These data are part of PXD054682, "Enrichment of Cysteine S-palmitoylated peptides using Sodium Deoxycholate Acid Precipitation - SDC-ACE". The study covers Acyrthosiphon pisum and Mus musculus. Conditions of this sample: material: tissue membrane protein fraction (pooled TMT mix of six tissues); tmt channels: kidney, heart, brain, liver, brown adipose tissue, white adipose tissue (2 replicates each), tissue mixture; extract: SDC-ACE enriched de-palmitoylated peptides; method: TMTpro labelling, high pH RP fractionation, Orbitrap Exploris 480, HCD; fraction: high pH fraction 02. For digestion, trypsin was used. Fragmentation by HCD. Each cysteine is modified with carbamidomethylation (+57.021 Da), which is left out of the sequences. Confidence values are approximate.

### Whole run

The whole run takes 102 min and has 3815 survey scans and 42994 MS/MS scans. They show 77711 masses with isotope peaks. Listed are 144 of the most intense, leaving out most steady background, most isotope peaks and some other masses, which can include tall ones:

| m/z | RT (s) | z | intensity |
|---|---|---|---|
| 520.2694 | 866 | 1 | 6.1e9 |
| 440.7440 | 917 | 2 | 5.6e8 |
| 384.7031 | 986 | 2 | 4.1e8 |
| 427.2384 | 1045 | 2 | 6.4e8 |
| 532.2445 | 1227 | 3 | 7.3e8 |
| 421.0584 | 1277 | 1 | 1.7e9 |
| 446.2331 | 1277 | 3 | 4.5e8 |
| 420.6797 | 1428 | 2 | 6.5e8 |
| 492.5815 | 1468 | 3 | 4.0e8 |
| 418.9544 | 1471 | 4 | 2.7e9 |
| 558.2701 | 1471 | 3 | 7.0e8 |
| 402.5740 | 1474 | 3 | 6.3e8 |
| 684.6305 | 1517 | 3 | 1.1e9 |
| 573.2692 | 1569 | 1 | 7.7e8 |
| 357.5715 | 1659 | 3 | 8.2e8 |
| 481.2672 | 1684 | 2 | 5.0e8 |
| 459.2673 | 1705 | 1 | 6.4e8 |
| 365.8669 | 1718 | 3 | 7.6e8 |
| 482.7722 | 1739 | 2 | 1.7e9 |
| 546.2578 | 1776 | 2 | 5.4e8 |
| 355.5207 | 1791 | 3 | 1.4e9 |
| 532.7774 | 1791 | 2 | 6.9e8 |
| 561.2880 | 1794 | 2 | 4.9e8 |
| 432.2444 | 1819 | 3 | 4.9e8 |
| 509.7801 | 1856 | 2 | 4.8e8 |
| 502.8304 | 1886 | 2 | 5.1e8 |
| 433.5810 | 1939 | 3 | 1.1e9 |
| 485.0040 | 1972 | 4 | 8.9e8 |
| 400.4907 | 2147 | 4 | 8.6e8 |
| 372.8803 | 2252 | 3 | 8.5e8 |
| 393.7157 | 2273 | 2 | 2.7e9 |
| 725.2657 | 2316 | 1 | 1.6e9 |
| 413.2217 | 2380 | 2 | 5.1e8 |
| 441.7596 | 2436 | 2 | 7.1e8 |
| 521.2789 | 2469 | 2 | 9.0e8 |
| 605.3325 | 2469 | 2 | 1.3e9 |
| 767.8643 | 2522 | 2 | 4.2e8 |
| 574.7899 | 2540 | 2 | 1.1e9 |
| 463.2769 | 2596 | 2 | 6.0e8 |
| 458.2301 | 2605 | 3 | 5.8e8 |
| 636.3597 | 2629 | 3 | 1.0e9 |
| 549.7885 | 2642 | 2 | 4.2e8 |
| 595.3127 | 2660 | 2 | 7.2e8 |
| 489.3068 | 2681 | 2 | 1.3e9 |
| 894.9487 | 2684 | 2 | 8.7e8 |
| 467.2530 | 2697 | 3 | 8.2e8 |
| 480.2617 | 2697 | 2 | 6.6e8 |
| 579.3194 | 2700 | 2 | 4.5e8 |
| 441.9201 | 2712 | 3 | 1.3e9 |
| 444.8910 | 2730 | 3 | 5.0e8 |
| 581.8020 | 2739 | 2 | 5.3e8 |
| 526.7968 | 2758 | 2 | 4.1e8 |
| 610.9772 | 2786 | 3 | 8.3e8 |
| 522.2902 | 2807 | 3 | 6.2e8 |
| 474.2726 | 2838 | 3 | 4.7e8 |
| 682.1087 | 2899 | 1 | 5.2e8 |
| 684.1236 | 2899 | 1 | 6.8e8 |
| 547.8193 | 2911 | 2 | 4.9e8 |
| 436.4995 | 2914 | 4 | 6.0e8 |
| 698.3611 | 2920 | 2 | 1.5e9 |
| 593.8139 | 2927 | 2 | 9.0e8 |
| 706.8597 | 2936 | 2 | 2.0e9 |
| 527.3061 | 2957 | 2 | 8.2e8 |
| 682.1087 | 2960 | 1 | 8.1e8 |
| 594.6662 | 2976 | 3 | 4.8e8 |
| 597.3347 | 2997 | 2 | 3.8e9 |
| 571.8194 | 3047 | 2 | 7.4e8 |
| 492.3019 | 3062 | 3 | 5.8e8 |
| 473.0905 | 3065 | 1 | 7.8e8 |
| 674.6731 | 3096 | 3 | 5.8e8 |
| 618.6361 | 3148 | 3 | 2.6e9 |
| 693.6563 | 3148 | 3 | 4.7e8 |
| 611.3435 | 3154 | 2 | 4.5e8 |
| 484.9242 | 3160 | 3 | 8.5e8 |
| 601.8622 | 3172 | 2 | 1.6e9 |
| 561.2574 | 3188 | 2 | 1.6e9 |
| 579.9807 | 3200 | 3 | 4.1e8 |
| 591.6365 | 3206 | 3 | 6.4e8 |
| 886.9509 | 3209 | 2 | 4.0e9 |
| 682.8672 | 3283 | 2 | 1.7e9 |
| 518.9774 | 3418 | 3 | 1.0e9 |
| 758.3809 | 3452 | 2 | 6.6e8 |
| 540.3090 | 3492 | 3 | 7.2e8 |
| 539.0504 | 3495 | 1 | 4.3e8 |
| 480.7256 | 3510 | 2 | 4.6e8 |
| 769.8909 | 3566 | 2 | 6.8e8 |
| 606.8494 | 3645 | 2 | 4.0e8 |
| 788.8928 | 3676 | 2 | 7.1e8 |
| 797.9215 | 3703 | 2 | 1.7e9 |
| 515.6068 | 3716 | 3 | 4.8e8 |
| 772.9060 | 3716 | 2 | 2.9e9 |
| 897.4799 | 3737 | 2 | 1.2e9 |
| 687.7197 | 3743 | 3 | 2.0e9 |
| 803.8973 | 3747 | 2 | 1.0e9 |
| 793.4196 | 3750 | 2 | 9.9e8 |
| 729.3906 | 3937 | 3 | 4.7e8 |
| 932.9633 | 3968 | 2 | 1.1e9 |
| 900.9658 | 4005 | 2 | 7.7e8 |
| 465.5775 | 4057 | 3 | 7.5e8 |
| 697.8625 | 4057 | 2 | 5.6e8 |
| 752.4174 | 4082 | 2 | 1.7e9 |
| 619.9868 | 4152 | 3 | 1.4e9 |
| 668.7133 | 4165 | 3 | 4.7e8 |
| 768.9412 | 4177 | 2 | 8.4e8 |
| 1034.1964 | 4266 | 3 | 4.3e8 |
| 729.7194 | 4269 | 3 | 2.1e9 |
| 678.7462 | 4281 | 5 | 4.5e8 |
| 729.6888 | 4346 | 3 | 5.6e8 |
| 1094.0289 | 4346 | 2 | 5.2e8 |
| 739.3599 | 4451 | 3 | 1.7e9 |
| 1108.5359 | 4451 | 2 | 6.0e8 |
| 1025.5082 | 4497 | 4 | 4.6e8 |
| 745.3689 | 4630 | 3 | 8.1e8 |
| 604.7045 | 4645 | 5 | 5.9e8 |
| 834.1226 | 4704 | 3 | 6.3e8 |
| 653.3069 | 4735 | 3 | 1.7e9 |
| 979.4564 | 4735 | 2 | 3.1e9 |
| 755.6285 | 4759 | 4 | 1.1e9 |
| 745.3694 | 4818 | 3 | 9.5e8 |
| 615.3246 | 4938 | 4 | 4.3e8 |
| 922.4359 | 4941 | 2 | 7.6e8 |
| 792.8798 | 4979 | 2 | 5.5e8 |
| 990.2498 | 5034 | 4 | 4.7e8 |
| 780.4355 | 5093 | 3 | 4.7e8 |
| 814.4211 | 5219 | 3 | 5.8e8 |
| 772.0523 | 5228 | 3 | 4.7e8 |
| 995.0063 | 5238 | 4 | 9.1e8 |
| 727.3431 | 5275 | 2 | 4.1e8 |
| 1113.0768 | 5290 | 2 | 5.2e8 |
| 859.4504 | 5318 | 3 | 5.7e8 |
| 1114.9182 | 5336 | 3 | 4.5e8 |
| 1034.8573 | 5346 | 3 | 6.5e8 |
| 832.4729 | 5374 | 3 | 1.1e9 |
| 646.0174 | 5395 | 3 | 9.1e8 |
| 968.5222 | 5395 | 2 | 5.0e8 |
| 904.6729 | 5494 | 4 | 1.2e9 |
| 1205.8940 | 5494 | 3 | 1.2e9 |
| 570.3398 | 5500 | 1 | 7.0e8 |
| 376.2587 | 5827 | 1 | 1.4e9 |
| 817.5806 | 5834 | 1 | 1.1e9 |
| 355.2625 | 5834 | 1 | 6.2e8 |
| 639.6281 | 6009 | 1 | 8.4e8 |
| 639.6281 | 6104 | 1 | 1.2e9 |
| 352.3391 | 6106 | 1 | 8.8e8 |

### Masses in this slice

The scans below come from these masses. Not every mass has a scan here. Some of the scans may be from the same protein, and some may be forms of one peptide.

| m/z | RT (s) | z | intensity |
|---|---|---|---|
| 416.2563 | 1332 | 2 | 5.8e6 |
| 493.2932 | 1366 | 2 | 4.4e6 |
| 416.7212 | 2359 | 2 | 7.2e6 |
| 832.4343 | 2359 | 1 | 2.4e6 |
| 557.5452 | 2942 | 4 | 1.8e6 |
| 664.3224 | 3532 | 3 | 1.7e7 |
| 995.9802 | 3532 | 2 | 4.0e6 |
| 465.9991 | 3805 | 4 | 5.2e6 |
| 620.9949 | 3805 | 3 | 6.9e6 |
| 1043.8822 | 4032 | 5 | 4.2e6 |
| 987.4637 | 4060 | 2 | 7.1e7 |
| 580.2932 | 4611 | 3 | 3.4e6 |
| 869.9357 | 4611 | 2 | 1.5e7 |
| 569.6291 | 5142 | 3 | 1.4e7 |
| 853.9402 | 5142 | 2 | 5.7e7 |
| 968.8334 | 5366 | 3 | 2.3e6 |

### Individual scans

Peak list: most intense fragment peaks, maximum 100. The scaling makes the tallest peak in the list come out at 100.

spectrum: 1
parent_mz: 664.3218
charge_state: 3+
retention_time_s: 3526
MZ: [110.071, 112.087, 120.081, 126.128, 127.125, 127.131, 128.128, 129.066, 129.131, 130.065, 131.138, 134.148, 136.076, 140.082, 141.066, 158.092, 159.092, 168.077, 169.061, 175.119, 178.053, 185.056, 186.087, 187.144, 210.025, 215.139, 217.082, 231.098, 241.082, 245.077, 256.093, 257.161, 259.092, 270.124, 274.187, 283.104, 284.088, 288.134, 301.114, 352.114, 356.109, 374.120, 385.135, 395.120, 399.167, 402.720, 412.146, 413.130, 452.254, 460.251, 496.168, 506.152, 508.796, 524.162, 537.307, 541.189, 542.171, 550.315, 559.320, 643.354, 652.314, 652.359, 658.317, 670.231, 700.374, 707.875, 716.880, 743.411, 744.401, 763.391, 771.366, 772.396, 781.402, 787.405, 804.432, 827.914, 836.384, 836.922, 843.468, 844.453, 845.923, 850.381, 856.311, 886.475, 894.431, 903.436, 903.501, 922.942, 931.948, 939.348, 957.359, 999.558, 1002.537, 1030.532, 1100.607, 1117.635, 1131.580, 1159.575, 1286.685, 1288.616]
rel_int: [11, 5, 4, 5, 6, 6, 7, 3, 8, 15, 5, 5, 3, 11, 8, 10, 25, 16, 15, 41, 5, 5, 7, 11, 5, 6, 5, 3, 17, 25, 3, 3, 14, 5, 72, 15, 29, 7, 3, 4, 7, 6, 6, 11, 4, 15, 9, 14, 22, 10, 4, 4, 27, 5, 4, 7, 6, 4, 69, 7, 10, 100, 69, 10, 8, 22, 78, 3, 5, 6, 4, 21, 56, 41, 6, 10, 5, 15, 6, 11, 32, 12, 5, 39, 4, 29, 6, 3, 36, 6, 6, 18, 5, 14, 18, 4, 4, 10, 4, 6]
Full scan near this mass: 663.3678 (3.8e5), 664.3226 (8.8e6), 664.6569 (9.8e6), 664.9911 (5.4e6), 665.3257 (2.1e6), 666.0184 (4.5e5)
Interpreted peaks: immonium R-NH3 112.087, a2 158.092, immonium W 159.092, b2-H2O 168.077, b2-NH3 169.061, y1 175.119, b2 186.087, int(TI-CO) 187.144, int(TI) 215.139, int(DE-CO) 217.082, int(EE-CO) 231.098, int(EE-H2O) 241.082, int(DE) 245.077, y2-NH3 257.161, int(EE) 259.092, int(WT-H2O) 270.124, y2 274.187, b3-H2O 283.104, b3-NH3 284.088, int(WT) 288.134, b3 301.114, int(DEE-H2O) 356.109, int(DEE) 374.120, y7++ 402.720, b4-H2O 412.146, b4-NH3 413.130, y8++ 452.254, y4 460.251, y9++ 508.796, b5-H2O 541.189, b5-NH3 542.171, y10-H2O++ 550.315, y10++ 559.320, y11-H2O++ 643.354, y11++ 652.359, precursor-H2O+++ 658.317, b6-H2O 670.231, y6-NH3 700.374, y12-H2O++ 707.875, y12++ 716.880, y13-H2O++ 772.396, y13++ 781.402, y7-NH3 787.405, y7 804.432, y14-H2O++ 836.922, y14++ 845.923, b15-H2O++ 850.381, b7-H2O 856.311, y8-NH3 886.475, y15-H2O++ 894.431, y15++ 903.436, y8 903.501, y16-H2O++ 922.942, y16++ 931.948, b8-H2O 957.359, y9-NH3 999.558, y10-NH3 1100.607, y10 1117.635, y11-NH3 1286.685
Peptide: QGDEEEWTIVSTRGEVR (confidence 0.99)
From: Titin (Ttn, A2ASS6)

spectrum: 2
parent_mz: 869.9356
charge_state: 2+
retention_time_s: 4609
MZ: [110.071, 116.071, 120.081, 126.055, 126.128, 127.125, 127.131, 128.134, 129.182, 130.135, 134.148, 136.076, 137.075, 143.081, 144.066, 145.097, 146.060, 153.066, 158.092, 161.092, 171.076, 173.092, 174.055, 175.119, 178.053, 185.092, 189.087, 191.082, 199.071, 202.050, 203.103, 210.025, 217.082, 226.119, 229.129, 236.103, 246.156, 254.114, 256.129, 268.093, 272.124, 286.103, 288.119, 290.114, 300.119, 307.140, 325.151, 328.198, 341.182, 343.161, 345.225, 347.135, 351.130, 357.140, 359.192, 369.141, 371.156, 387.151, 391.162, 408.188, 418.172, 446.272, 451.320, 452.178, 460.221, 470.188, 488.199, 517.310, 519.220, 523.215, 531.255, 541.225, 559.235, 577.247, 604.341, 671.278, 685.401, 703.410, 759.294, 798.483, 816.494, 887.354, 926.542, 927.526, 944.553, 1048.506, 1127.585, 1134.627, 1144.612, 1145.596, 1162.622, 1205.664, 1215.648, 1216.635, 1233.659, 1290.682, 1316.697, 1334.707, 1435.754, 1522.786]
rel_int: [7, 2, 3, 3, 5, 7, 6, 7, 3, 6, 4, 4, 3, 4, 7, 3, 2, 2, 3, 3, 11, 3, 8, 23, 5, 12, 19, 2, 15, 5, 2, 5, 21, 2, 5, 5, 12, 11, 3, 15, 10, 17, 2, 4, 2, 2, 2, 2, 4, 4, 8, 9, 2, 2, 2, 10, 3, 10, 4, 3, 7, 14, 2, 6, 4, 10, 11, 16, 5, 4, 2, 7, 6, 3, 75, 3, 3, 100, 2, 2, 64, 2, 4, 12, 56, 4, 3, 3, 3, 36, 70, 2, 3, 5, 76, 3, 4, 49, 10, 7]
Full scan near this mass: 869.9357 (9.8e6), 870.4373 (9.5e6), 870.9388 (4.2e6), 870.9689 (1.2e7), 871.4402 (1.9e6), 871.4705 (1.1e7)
Interpreted peaks: int(TA-CO) 145.097, y1-NH3 158.092, int(TA) 173.092, y1 175.119, int(TT-H2O) 185.092, a2 189.087, b2-H2O 199.071, int(TT) 203.103, b2 217.082, y2-NH3 229.129, y2 246.156, b3-H2O 286.103, int(AW[+31.9898]) 290.114, y3-NH3 328.198, y3 345.225, int(W[+31.9898]Q) 347.135, int(VSAT) 359.192, b4-H2O 387.151, int(TAW[+31.9898]) 391.162, int(AW[+31.9898]Q) 418.172, y4 446.272, int(W[+31.9898]QI) 460.221, b5-H2O 488.199, y5 517.310, int(TAW[+31.9898]Q) 519.220, int(AW[+31.9898]QI) 531.255, b6-H2O 559.235, b6 577.247, y6 604.341, y7-H2O 685.401, y7 703.410, y8-H2O 798.483, y8 816.494, y9-H2O 926.542, y9-NH3 927.526, y9 944.553, y10-H2O 1144.612, y10-NH3 1145.596, y10 1162.622, y11-H2O 1215.648, y11-NH3 1216.635, y11 1233.659, y12-H2O 1316.697, y12 1334.707, y13 1435.754, y14 1522.786
Peptide: DTSTTAW[+31.9898]QIVSATVAR (confidence 0.90)
From: Titin (Ttn, A2ASS6)

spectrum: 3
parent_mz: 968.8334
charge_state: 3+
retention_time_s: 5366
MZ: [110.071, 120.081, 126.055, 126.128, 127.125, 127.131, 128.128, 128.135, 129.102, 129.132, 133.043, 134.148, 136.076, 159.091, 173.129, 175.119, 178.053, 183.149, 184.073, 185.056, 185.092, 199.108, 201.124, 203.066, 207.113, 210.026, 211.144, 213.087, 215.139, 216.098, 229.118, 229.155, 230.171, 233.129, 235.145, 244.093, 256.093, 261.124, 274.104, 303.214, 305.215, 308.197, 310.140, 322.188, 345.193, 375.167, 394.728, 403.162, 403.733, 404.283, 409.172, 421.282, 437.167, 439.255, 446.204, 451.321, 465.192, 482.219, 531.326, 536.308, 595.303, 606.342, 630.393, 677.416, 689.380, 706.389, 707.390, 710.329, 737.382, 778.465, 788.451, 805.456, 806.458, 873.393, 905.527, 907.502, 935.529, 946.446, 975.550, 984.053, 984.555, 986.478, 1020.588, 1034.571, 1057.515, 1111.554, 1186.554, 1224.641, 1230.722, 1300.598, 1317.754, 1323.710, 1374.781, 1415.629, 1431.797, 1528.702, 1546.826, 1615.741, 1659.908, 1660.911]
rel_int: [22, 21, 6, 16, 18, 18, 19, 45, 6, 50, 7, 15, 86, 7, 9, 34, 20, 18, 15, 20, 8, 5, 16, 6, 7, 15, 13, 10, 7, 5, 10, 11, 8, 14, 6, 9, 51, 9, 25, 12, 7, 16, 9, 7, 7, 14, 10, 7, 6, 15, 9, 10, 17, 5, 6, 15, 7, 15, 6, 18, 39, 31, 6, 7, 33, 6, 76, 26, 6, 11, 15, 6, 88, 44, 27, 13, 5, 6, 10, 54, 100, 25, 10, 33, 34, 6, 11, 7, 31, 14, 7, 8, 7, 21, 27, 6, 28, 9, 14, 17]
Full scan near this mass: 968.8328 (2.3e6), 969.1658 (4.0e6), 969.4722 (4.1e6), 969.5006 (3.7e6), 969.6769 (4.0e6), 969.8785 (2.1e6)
Interpreted peaks: immonium Y 136.076, immonium W 159.091, y1 175.119, b2-H2O 185.056, b2 203.066, b3-H2O 256.093, b3 274.104, y2 303.214, int(PPI) 308.197, int(DPP) 310.140, int(TWD) 403.162, a4 409.172, int(PPII) 421.282, b4 437.167, int(PIID) 439.255, y4 531.326, int(PPIID) 536.308, y5 630.393, y13-H2O++ 707.390, y7 907.502, y17++ 935.529, y18++ 984.053, y18++ isotope 984.555, y8 1020.588, y10 1230.722, y11 1317.754, y12 1374.781, y13 1431.797, y14 1546.826, y15 1659.908, y15 isotope 1660.911
Peptide: DSAYVTWDPPIIDGGSPIINYVVEKR (confidence 0.99)
From: Titin (Ttn, A2ASS6)

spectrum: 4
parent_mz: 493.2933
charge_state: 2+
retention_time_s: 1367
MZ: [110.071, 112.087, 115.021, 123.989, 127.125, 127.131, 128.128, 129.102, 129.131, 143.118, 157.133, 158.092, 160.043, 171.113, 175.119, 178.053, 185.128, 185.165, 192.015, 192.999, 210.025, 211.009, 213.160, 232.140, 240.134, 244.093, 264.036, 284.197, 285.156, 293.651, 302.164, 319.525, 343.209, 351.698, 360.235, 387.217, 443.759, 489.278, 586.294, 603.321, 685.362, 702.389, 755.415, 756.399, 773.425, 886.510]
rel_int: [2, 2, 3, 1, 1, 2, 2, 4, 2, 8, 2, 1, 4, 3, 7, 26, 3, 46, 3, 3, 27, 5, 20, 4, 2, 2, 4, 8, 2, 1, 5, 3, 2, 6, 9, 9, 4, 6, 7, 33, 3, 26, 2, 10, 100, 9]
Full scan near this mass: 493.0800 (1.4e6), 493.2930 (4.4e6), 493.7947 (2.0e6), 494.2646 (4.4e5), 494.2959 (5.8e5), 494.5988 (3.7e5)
Interpreted peaks: immonium R-NH3 112.087, int(AV-CO) 143.118, int(IA-CO) 157.133, y1-NH3 158.092, int(AV) 171.113, y1 175.119, int(IA) 185.128, a2 185.165, b2 213.160, y2 232.140, int(NE) 244.093, b3 284.197, int(AVN) 285.156, y5-NH3++ 293.651, y5++ 302.164, y3-NH3 343.209, y6++ 351.698, y3 360.235, y7++ 387.217, y8++ 443.759, y4 489.278, y5-NH3 586.294, y5 603.321, y6-NH3 685.362, y6 702.389, y7-H2O 755.415, y7-NH3 756.399, y7 773.425, y8 886.510
Peptide: VIAVNEKGR (confidence 0.99)
From: Titin (Ttn, A2ASS6)

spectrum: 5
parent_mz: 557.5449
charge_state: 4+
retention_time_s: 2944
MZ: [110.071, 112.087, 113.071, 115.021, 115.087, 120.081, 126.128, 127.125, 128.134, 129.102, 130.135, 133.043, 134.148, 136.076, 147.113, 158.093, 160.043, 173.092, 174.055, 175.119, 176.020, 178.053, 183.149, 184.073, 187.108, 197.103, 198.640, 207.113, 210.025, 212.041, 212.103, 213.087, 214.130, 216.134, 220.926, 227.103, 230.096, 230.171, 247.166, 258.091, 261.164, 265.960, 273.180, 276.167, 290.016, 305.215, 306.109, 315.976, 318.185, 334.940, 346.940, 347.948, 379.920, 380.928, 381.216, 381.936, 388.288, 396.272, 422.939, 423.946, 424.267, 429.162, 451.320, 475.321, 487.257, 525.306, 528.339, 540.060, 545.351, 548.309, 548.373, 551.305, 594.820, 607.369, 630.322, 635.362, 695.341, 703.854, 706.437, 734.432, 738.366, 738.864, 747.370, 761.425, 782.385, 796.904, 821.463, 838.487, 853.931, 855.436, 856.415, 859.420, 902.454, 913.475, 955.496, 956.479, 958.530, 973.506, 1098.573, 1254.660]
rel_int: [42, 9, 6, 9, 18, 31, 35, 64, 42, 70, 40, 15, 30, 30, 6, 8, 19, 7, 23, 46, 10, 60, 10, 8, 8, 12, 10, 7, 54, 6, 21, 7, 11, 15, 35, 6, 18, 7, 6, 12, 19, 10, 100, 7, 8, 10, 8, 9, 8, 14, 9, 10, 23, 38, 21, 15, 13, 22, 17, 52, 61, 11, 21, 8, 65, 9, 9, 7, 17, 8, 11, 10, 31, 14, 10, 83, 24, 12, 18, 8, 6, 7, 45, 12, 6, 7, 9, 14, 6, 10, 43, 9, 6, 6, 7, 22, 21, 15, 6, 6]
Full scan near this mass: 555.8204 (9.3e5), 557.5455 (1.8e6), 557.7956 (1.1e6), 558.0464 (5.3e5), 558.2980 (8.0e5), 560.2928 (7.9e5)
Interpreted peaks: immonium R-NH3 112.087, y1-NH3 158.093, y1 175.119, b2-NH3 197.103, b2 214.130, b5++ 261.164, y4++ 273.180, y2 276.167, b6++ 318.185, y6++ 381.216, a4 396.272, b4 424.267, int(PDTD) 429.162, y8++ 487.257, y4 545.351, y9++ 551.305, y10++ 594.820, a6 607.369, b6 635.362, y11-NH3++ 695.341, y11++ 703.854, a7 706.437, b7 734.432, y12-H2O++ 738.366, y12-NH3++ 738.864, y12++ 747.370, y6 761.425, y13++ 796.904, b8 821.463, y14++ 853.931, y7-NH3 859.420, y15++ 902.454, y8-H2O 955.496, y8-NH3 956.479, y8 973.506, b11 1254.660
Peptide: GRPIPNVSW[+31.9898]SKPDTDLRTR (confidence 0.90)
From: Titin (Ttn, A2ASS6)

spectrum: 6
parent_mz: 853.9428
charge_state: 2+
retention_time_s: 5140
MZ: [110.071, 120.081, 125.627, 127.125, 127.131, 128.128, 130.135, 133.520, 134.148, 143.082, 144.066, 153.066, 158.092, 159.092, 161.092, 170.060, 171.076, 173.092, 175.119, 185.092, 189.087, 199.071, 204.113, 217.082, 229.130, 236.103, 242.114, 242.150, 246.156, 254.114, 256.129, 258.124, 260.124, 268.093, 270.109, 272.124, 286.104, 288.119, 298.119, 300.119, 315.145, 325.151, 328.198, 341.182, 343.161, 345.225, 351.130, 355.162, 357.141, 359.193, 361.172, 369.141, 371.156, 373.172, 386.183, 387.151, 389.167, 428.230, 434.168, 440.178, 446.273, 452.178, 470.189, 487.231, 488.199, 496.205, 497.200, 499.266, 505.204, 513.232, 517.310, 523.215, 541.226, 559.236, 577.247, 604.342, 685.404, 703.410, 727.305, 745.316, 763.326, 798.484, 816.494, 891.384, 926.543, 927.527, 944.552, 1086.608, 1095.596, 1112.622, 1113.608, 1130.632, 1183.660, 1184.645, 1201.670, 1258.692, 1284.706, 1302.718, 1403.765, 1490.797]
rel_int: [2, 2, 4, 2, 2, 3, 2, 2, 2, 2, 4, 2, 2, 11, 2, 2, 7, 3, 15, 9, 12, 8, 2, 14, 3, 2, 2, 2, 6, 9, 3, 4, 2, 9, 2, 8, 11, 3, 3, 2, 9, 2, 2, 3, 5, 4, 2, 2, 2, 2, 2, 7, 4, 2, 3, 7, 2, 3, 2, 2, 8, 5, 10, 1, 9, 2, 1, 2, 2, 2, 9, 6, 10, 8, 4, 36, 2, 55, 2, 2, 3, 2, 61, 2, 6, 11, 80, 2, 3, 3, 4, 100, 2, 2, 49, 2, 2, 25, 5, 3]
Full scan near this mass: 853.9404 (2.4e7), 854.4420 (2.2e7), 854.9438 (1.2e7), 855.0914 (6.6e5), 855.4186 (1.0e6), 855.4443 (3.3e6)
Relative to scan 2, this peptide measures about 31.99 Da lighter. Recurring here: scan 2's y2, y3, y4, y5, y6, y7, y8 and y9. Shifted by that mass: scan 2's y10 to 1130.632, y11 to 1201.670, y12 to 1302.718, y13 to 1403.765, y14 to 1490.797.
Interpreted peaks: y1-NH3 158.092, immonium W 159.092, int(TA) 173.092, y1 175.119, a2 189.087, b2-H2O 199.071, b2 217.082, y2-NH3 229.130, int(SAT-H2O) 242.114, int(QI) 242.150, y2 246.156, int(AW) 258.124, int(SAT) 260.124, b3-H2O 286.104, int(WQ) 315.145, y3-NH3 328.198, y3 345.225, int(VSAT) 359.193, int(STTA) 361.172, int(AWQ) 386.183, b4-H2O 387.151, int(WQI) 428.230, y4 446.273, int(TAWQ) 487.231, b5-H2O 488.199, int(AWQI) 499.266, y5 517.310, b6-H2O 559.236, b6 577.247, y6 604.342, y7-H2O 685.404, y7 703.410, b7-H2O 745.316, b7 763.326, y8-H2O 798.484, y8 816.494, b8 891.384, y9-H2O 926.543, y9-NH3 927.527, y9 944.552, y10-H2O 1112.622, y10-NH3 1113.608, y10 1130.632, y11-H2O 1183.660, y11-NH3 1184.645, y11 1201.670, y12-H2O 1284.706, y12 1302.718, y13 1403.765, y14 1490.797
Peptide: DTSTTAWQIVSATVAR (confidence 0.99)
From: Titin (Ttn, A2ASS6)

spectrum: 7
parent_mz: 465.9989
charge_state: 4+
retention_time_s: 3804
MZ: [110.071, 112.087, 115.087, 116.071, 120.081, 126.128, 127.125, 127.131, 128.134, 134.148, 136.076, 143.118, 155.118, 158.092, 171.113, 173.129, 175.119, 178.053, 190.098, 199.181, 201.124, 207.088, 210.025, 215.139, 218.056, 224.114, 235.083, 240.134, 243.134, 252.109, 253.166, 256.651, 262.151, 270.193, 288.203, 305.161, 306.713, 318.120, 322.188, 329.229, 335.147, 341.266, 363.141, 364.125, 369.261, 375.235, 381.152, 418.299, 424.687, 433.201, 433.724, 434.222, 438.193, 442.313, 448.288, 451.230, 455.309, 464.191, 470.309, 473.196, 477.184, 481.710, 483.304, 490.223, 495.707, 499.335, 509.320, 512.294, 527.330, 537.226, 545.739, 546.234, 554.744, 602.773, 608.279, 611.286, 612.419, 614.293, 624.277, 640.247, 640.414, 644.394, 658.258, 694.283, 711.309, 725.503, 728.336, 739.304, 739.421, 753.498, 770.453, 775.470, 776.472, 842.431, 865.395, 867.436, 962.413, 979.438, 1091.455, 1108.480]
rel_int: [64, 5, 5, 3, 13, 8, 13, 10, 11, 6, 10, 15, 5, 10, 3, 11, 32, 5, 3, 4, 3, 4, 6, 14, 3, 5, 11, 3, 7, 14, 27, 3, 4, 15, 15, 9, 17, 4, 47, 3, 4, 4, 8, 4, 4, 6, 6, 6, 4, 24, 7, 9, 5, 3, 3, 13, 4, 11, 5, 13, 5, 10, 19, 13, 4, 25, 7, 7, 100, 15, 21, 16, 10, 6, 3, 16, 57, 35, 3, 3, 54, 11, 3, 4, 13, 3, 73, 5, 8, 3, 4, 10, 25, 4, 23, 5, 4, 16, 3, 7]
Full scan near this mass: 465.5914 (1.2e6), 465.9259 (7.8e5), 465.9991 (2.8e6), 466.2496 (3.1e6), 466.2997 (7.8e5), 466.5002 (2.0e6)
Interpreted peaks: immonium H 110.071, immonium R-NH3 112.087, immonium F 120.081, immonium Y 136.076, int(GL-CO) 143.118, y1-NH3 158.092, int(GL) 171.113, int(VT-CO) 173.129, y1 175.119, int(VT) 201.124, int(LE-CO) 215.139, int(NH-CO) 224.114, int(LE) 243.134, int(NH) 252.109, b2-NH3 253.166, b2 270.193, y2-NH3 305.161, y2 322.188, a3 341.266, int(ENH-H2O) 363.141, b3 369.261, int(ENH) 381.152, y6-NH3++ 424.687, y6++ 433.201, a4 442.313, y3 451.230, b4 470.309, y7-NH3++ 481.710, y7++ 490.223, a5 499.335, b5-H2O 509.320, b5 527.330, y8-H2O++ 545.739, y8-NH3++ 546.234, y8++ 554.744, y9-NH3++ 602.773, y9++ 611.286, a6 612.419, y4 614.293, b6 640.414, y5-NH3 711.309, a7 725.503, y5 728.336, b7 753.498, y6 865.395, y7-NH3 962.413, y7 979.438, y8-NH3 1091.455, y8 1108.480
Peptide: LRVTGLLENHNYEFR (confidence 0.99)
From: Titin (Ttn, A2ASS6)

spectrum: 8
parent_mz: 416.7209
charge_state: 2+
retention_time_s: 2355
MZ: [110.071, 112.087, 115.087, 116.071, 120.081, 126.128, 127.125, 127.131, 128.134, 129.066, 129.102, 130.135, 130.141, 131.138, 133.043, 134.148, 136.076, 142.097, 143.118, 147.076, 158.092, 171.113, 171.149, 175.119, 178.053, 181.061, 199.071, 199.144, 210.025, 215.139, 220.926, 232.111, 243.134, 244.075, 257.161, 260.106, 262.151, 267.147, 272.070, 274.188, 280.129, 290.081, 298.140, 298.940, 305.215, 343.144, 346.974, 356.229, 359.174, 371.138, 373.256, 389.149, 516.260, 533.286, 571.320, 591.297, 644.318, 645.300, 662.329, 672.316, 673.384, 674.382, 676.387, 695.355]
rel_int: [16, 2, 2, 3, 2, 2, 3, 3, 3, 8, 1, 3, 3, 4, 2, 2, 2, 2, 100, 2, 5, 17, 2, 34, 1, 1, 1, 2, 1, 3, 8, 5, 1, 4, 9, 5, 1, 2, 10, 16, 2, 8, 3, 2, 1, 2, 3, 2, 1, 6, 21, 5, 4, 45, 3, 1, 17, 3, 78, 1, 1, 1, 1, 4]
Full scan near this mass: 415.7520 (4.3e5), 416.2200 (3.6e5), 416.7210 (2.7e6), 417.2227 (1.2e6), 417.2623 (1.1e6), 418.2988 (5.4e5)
Interpreted peaks: immonium R-NH3 112.087, immonium C(cam) 133.043, a2 143.118, y1-NH3 158.092, b2 171.113, int(VV-CO) 171.149, y1 175.119, int(VV) 199.144, int(LE-CO) 215.139, int(CV-CO) 232.111, int(LE) 243.134, y2-NH3 257.161, int(CV) 260.106, y4++ 267.147, int(EC-H2O) 272.070, y2 274.188, int(EC) 290.081, y3-NH3 356.229, int(CVV) 359.174, int(ECV-H2O) 371.138, y3 373.256, int(ECV) 389.149, y4-NH3 516.260, y4 533.286, y5-H2O 644.318, y5-NH3 645.300, y5 662.329
Peptide: GLECVVR (confidence 0.85); or anything else (confidence 0.15)
From: Titin (Ttn, A2ASS6)

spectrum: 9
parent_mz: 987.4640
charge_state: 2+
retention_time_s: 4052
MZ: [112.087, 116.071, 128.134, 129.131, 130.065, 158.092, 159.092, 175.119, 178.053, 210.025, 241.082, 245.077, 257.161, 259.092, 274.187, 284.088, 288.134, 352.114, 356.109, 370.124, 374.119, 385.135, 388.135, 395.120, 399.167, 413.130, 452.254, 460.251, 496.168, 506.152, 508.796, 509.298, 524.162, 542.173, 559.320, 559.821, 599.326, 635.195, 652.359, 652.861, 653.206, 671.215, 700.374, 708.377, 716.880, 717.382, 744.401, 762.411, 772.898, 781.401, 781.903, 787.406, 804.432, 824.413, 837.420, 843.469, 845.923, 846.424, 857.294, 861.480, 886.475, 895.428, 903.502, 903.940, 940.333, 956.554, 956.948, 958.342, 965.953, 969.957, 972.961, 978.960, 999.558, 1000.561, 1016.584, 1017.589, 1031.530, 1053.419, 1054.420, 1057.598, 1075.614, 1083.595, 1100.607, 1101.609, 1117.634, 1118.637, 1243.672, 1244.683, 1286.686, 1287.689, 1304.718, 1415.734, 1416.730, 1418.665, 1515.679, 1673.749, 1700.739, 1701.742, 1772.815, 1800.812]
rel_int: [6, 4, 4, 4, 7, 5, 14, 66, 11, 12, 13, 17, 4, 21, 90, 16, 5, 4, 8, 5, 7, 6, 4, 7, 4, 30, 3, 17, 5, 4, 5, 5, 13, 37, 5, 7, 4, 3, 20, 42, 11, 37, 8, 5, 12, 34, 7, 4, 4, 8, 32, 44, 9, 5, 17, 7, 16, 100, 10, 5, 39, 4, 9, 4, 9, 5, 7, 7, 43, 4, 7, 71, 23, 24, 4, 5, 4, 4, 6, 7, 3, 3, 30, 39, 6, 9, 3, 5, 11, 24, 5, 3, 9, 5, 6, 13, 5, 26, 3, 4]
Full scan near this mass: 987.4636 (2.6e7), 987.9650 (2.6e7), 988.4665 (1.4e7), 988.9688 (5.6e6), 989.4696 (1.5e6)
Compared with scan 1, this peptide measures about 17.03 Da lighter. Shared peaks include that scan's y8++, y9++, y10, y10++, y11++, y12++, y13++ and y14++. Shifted by that mass: that scan's b3 to 284.088.
Interpreted peaks: immonium R-NH3 112.087, y1-NH3 158.092, immonium W 159.092, y1 175.119, int(EE-H2O) 241.082, int(DE) 245.077, y2-NH3 257.161, int(EE) 259.092, y2 274.187, b3 284.088, int(WT) 288.134, int(DEE-H2O) 356.109, int(EEE-H2O) 370.124, int(DEE) 374.119, a4 385.135, int(EEE) 388.135, b4-H2O 395.120, b4 413.130, y8++ 452.254, y4 460.251, y9++ 508.796, y9++ isotope 509.298, b5-H2O 524.162, b5 542.173, y10++ 559.320, y10++ isotope 559.821, y5-NH3 599.326, y11++ 652.359, b6-H2O 653.206, b6 671.215, y6-NH3 700.374, y12++ 716.880, y13++ 781.401, y7-NH3 787.406, y7 804.432, y14++ 845.923, b7 857.294, y8-NH3 886.475, y8 903.502, b8-H2O 940.333, b8 958.342, y9-NH3 999.558, y9-NH3 isotope 1000.561, y9 1016.584, y9 isotope 1017.589, b9-H2O 1053.419, b9-H2O isotope 1054.420, y10-NH3 1100.607, y10-NH3 isotope 1101.609, y10 1117.634, y11-NH3 1286.686, y12-NH3 1415.734, b15 1700.739
Peptide: [-17.0265]-QGDEEEWTIVSTRGEVR (confidence 0.99)
From: Titin (Ttn, A2ASS6)

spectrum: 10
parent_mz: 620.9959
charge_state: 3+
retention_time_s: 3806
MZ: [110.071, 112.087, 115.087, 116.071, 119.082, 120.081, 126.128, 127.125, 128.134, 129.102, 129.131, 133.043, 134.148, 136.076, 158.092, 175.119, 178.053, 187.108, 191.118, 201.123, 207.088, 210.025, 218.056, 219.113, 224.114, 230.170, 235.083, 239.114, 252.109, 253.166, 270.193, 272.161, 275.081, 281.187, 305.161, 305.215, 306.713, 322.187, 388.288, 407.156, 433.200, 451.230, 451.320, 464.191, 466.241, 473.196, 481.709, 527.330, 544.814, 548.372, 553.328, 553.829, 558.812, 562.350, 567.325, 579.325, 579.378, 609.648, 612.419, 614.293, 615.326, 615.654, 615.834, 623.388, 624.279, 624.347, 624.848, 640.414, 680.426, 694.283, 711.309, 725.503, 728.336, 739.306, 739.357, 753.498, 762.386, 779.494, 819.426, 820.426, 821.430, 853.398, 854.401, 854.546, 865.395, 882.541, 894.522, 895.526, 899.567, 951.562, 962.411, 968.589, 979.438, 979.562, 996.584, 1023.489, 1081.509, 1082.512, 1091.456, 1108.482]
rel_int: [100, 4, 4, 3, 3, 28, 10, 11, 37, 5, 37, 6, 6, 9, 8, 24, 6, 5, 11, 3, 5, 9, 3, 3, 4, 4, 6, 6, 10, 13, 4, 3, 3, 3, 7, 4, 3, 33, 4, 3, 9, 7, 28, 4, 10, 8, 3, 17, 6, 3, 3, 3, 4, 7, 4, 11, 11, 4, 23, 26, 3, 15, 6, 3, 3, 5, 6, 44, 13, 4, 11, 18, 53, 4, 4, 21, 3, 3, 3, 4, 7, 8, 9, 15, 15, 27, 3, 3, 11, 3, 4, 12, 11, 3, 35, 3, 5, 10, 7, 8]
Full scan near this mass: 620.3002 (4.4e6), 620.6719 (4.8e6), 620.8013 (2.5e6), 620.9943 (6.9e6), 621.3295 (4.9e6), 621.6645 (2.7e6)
The same neutral mass as scan 7, in a different charge state and at about the same time. Recurring here: scan 7's y2, y3, y4, y5, y6, y6++, y7 and y8.
Interpreted peaks: immonium H 110.071, immonium R-NH3 112.087, immonium F 120.081, immonium Y 136.076, y1-NH3 158.092, y1 175.119, int(VT) 201.123, int(NH-CO) 224.114, int(NH) 252.109, b2-NH3 253.166, b2 270.193, int(TGL) 272.161, y2-NH3 305.161, y2 322.187, int(NYE) 407.156, y6++ 433.200, y3 451.230, y7-NH3++ 481.709, b5 527.330, b10-NH3++ 558.812, b10++ 567.325, a6 612.419, y4 614.293, b11-NH3++ 615.834, b6-NH3 623.388, b11++ 624.347, b11++ isotope 624.848, b6 640.414, y5-NH3 711.309, a7 725.503, y5 728.336, b7 753.498, a8 854.546, y6 865.395, b8 882.541, y7-NH3 962.411, a9 968.589, y7 979.438, b9-NH3 979.562, b9 996.584, y8-NH3 1091.456, y8 1108.482
Peptide: LRVTGLLENHNYEFR (confidence 0.99)
From: Titin (Ttn, A2ASS6)

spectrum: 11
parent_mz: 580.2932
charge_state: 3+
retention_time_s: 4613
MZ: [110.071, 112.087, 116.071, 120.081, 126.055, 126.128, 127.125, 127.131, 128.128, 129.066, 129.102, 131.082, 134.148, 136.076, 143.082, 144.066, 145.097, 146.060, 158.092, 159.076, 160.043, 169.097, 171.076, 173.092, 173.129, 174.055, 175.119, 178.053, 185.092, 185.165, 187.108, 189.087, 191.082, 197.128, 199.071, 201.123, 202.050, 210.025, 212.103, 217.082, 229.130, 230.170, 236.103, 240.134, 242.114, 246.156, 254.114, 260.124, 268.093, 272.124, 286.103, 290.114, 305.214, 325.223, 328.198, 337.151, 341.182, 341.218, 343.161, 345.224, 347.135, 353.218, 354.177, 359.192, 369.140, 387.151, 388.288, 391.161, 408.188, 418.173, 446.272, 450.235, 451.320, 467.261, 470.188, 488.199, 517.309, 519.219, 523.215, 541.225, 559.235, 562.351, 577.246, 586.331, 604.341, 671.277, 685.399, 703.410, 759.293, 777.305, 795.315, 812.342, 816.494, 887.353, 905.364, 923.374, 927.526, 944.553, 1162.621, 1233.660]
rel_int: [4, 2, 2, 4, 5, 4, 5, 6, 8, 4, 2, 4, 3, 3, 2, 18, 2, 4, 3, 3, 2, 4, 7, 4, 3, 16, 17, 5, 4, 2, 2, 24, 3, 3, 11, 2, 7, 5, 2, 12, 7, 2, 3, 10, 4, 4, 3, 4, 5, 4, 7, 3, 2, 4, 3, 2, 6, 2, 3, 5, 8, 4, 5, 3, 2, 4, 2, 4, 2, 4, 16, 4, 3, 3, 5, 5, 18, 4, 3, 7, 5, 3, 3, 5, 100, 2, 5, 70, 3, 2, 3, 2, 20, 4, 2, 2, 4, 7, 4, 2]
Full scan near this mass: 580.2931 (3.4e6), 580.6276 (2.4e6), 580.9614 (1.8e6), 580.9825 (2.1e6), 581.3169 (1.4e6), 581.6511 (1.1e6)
The same neutral mass as scan 2, at another charge and at about the same time. Shared peaks include that scan's y4, y5, y6, y7, y8, y9, y10 and y11.
Interpreted peaks: immonium R-NH3 112.087, int(SA-CO) 131.082, int(TA-CO) 145.097, y1-NH3 158.092, int(SA) 159.076, int(VS-H2O) 169.097, int(TA) 173.092, int(TV-CO) 173.129, y1 175.119, int(VS) 187.108, a2 189.087, b2-H2O 199.071, int(TV) 201.123, b2 217.082, y2-NH3 229.130, int(SAT-H2O) 242.114, y2 246.156, int(SAT) 260.124, b3-H2O 286.103, int(AW[+31.9898]) 290.114, y3-NH3 328.198, int(QIV) 341.218, y3 345.224, int(W[+31.9898]Q) 347.135, int(VSAT) 359.192, b4-H2O 387.151, int(TAW[+31.9898]) 391.161, int(AW[+31.9898]Q) 418.173, y4 446.272, b5-H2O 488.199, y5 517.309, int(TAW[+31.9898]Q) 519.219, b6-H2O 559.235, b6 577.246, y6-H2O 586.331, y6 604.341, y7-H2O 685.399, y7 703.410, b7-H2O 777.305, b7 795.315, y8 816.494, b8-H2O 905.364, b8 923.374, y9-NH3 927.526, y9 944.553, y10 1162.621, y11 1233.660
Peptide: DTSTTAW[+31.9898]QIVSATVAR (confidence 0.90)
From: Titin (Ttn, A2ASS6)

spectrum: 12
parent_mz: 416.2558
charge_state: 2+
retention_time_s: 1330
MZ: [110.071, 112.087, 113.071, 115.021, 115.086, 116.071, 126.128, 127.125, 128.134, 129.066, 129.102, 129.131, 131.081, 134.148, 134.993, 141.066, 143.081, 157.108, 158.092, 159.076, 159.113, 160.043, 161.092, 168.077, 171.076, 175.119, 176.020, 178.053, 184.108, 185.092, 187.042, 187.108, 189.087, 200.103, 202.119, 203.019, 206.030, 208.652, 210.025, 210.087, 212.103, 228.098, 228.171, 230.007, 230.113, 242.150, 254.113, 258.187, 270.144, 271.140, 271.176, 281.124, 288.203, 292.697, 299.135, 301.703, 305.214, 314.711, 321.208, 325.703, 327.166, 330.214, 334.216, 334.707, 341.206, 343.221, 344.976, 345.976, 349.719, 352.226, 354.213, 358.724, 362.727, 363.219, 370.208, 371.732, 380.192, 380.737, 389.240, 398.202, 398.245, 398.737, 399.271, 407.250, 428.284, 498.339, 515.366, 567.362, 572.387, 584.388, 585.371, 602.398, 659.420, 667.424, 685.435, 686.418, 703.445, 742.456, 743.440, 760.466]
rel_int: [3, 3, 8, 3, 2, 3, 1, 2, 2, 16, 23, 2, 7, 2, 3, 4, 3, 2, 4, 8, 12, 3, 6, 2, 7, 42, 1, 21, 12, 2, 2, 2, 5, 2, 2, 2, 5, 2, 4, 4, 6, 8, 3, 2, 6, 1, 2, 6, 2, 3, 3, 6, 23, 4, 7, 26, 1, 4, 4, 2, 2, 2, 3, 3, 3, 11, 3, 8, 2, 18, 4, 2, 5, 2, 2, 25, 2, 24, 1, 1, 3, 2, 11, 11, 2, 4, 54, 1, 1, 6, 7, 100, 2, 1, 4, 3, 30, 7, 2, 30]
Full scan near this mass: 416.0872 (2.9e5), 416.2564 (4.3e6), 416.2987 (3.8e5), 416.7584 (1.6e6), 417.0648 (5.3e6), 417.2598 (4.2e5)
Interpreted peaks: immonium R-NH3 112.087, b2 129.066, int(GT-CO) 131.081, int(GT-H2O) 141.066, y1-H2O 157.108, y1-NH3 158.092, int(GT) 159.076, int(SV-CO) 159.113, int(TS-CO) 161.092, int(TS-H2O) 171.076, y1 175.119, int(SV) 187.108, int(TS) 189.087, a3 202.119, b3-H2O 212.103, int(VK) 228.171, b3 230.113, y4++ 258.187, y2-NH3 271.176, y2 288.203, y5-H2O++ 292.697, b4-H2O 299.135, y5++ 301.703, y6-H2O++ 343.221, y6++ 352.226, y7-H2O++ 371.732, y7++ 380.737, b5-H2O 398.202, y3-NH3 399.271, precursor-H2O++ 407.250, int(SVKL) 428.284, y4-NH3 498.339, y4 515.366, y5-H2O 584.388, y5-NH3 585.371, y5 602.398, y6-H2O 685.435, y6-NH3 686.418, y6 703.445, y7-H2O 742.456, y7-NH3 743.440, y7 760.466
Peptide: AGTSVKLR (confidence 0.95)
From: Titin (Ttn, A2ASS6)

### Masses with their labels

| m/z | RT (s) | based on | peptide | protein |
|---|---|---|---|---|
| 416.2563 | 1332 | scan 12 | AGTSVKLR | Ttn |
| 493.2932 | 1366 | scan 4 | VIAVNEKGR | Ttn |
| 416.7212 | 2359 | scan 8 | GLECVVR | Ttn |
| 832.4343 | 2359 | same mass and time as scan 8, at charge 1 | GLECVVR | Ttn |
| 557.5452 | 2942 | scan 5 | GRPIPNVSW[+31.9898]SKPDTDLRTR | Ttn |
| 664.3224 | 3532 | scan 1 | QGDEEEWTIVSTRGEVR | Ttn |
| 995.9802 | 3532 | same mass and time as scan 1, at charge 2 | QGDEEEWTIVSTRGEVR | Ttn |
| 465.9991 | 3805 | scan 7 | LRVTGLLENHNYEFR | Ttn |
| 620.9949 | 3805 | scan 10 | LRVTGLLENHNYEFR | Ttn |
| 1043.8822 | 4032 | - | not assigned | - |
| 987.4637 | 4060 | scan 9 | [-17.0265]-QGDEEEWTIVSTRGEVR | Ttn |
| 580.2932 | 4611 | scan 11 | DTSTTAW[+31.9898]QIVSATVAR | Ttn |
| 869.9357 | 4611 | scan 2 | DTSTTAW[+31.9898]QIVSATVAR | Ttn |
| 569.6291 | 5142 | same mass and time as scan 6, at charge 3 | DTSTTAWQIVSATVAR | Ttn |
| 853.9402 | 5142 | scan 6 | DTSTTAWQIVSATVAR | Ttn |
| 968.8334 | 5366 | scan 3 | DSAYVTWDPPIIDGGSPIINYVVEKR | Ttn |

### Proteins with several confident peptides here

- Scans 1, 2, 3, 4, 5, 6, 7, 8, 9, 10, 11 and 12: 8 peptides of Titin (Ttn, A2ASS6). These scans cover residues 21590-21615, 22808-22814, 24071-24086, 24585-24599, 24992-25000, 28001-28019, 28675-28682 and 28996-29012 of its 35213 residues.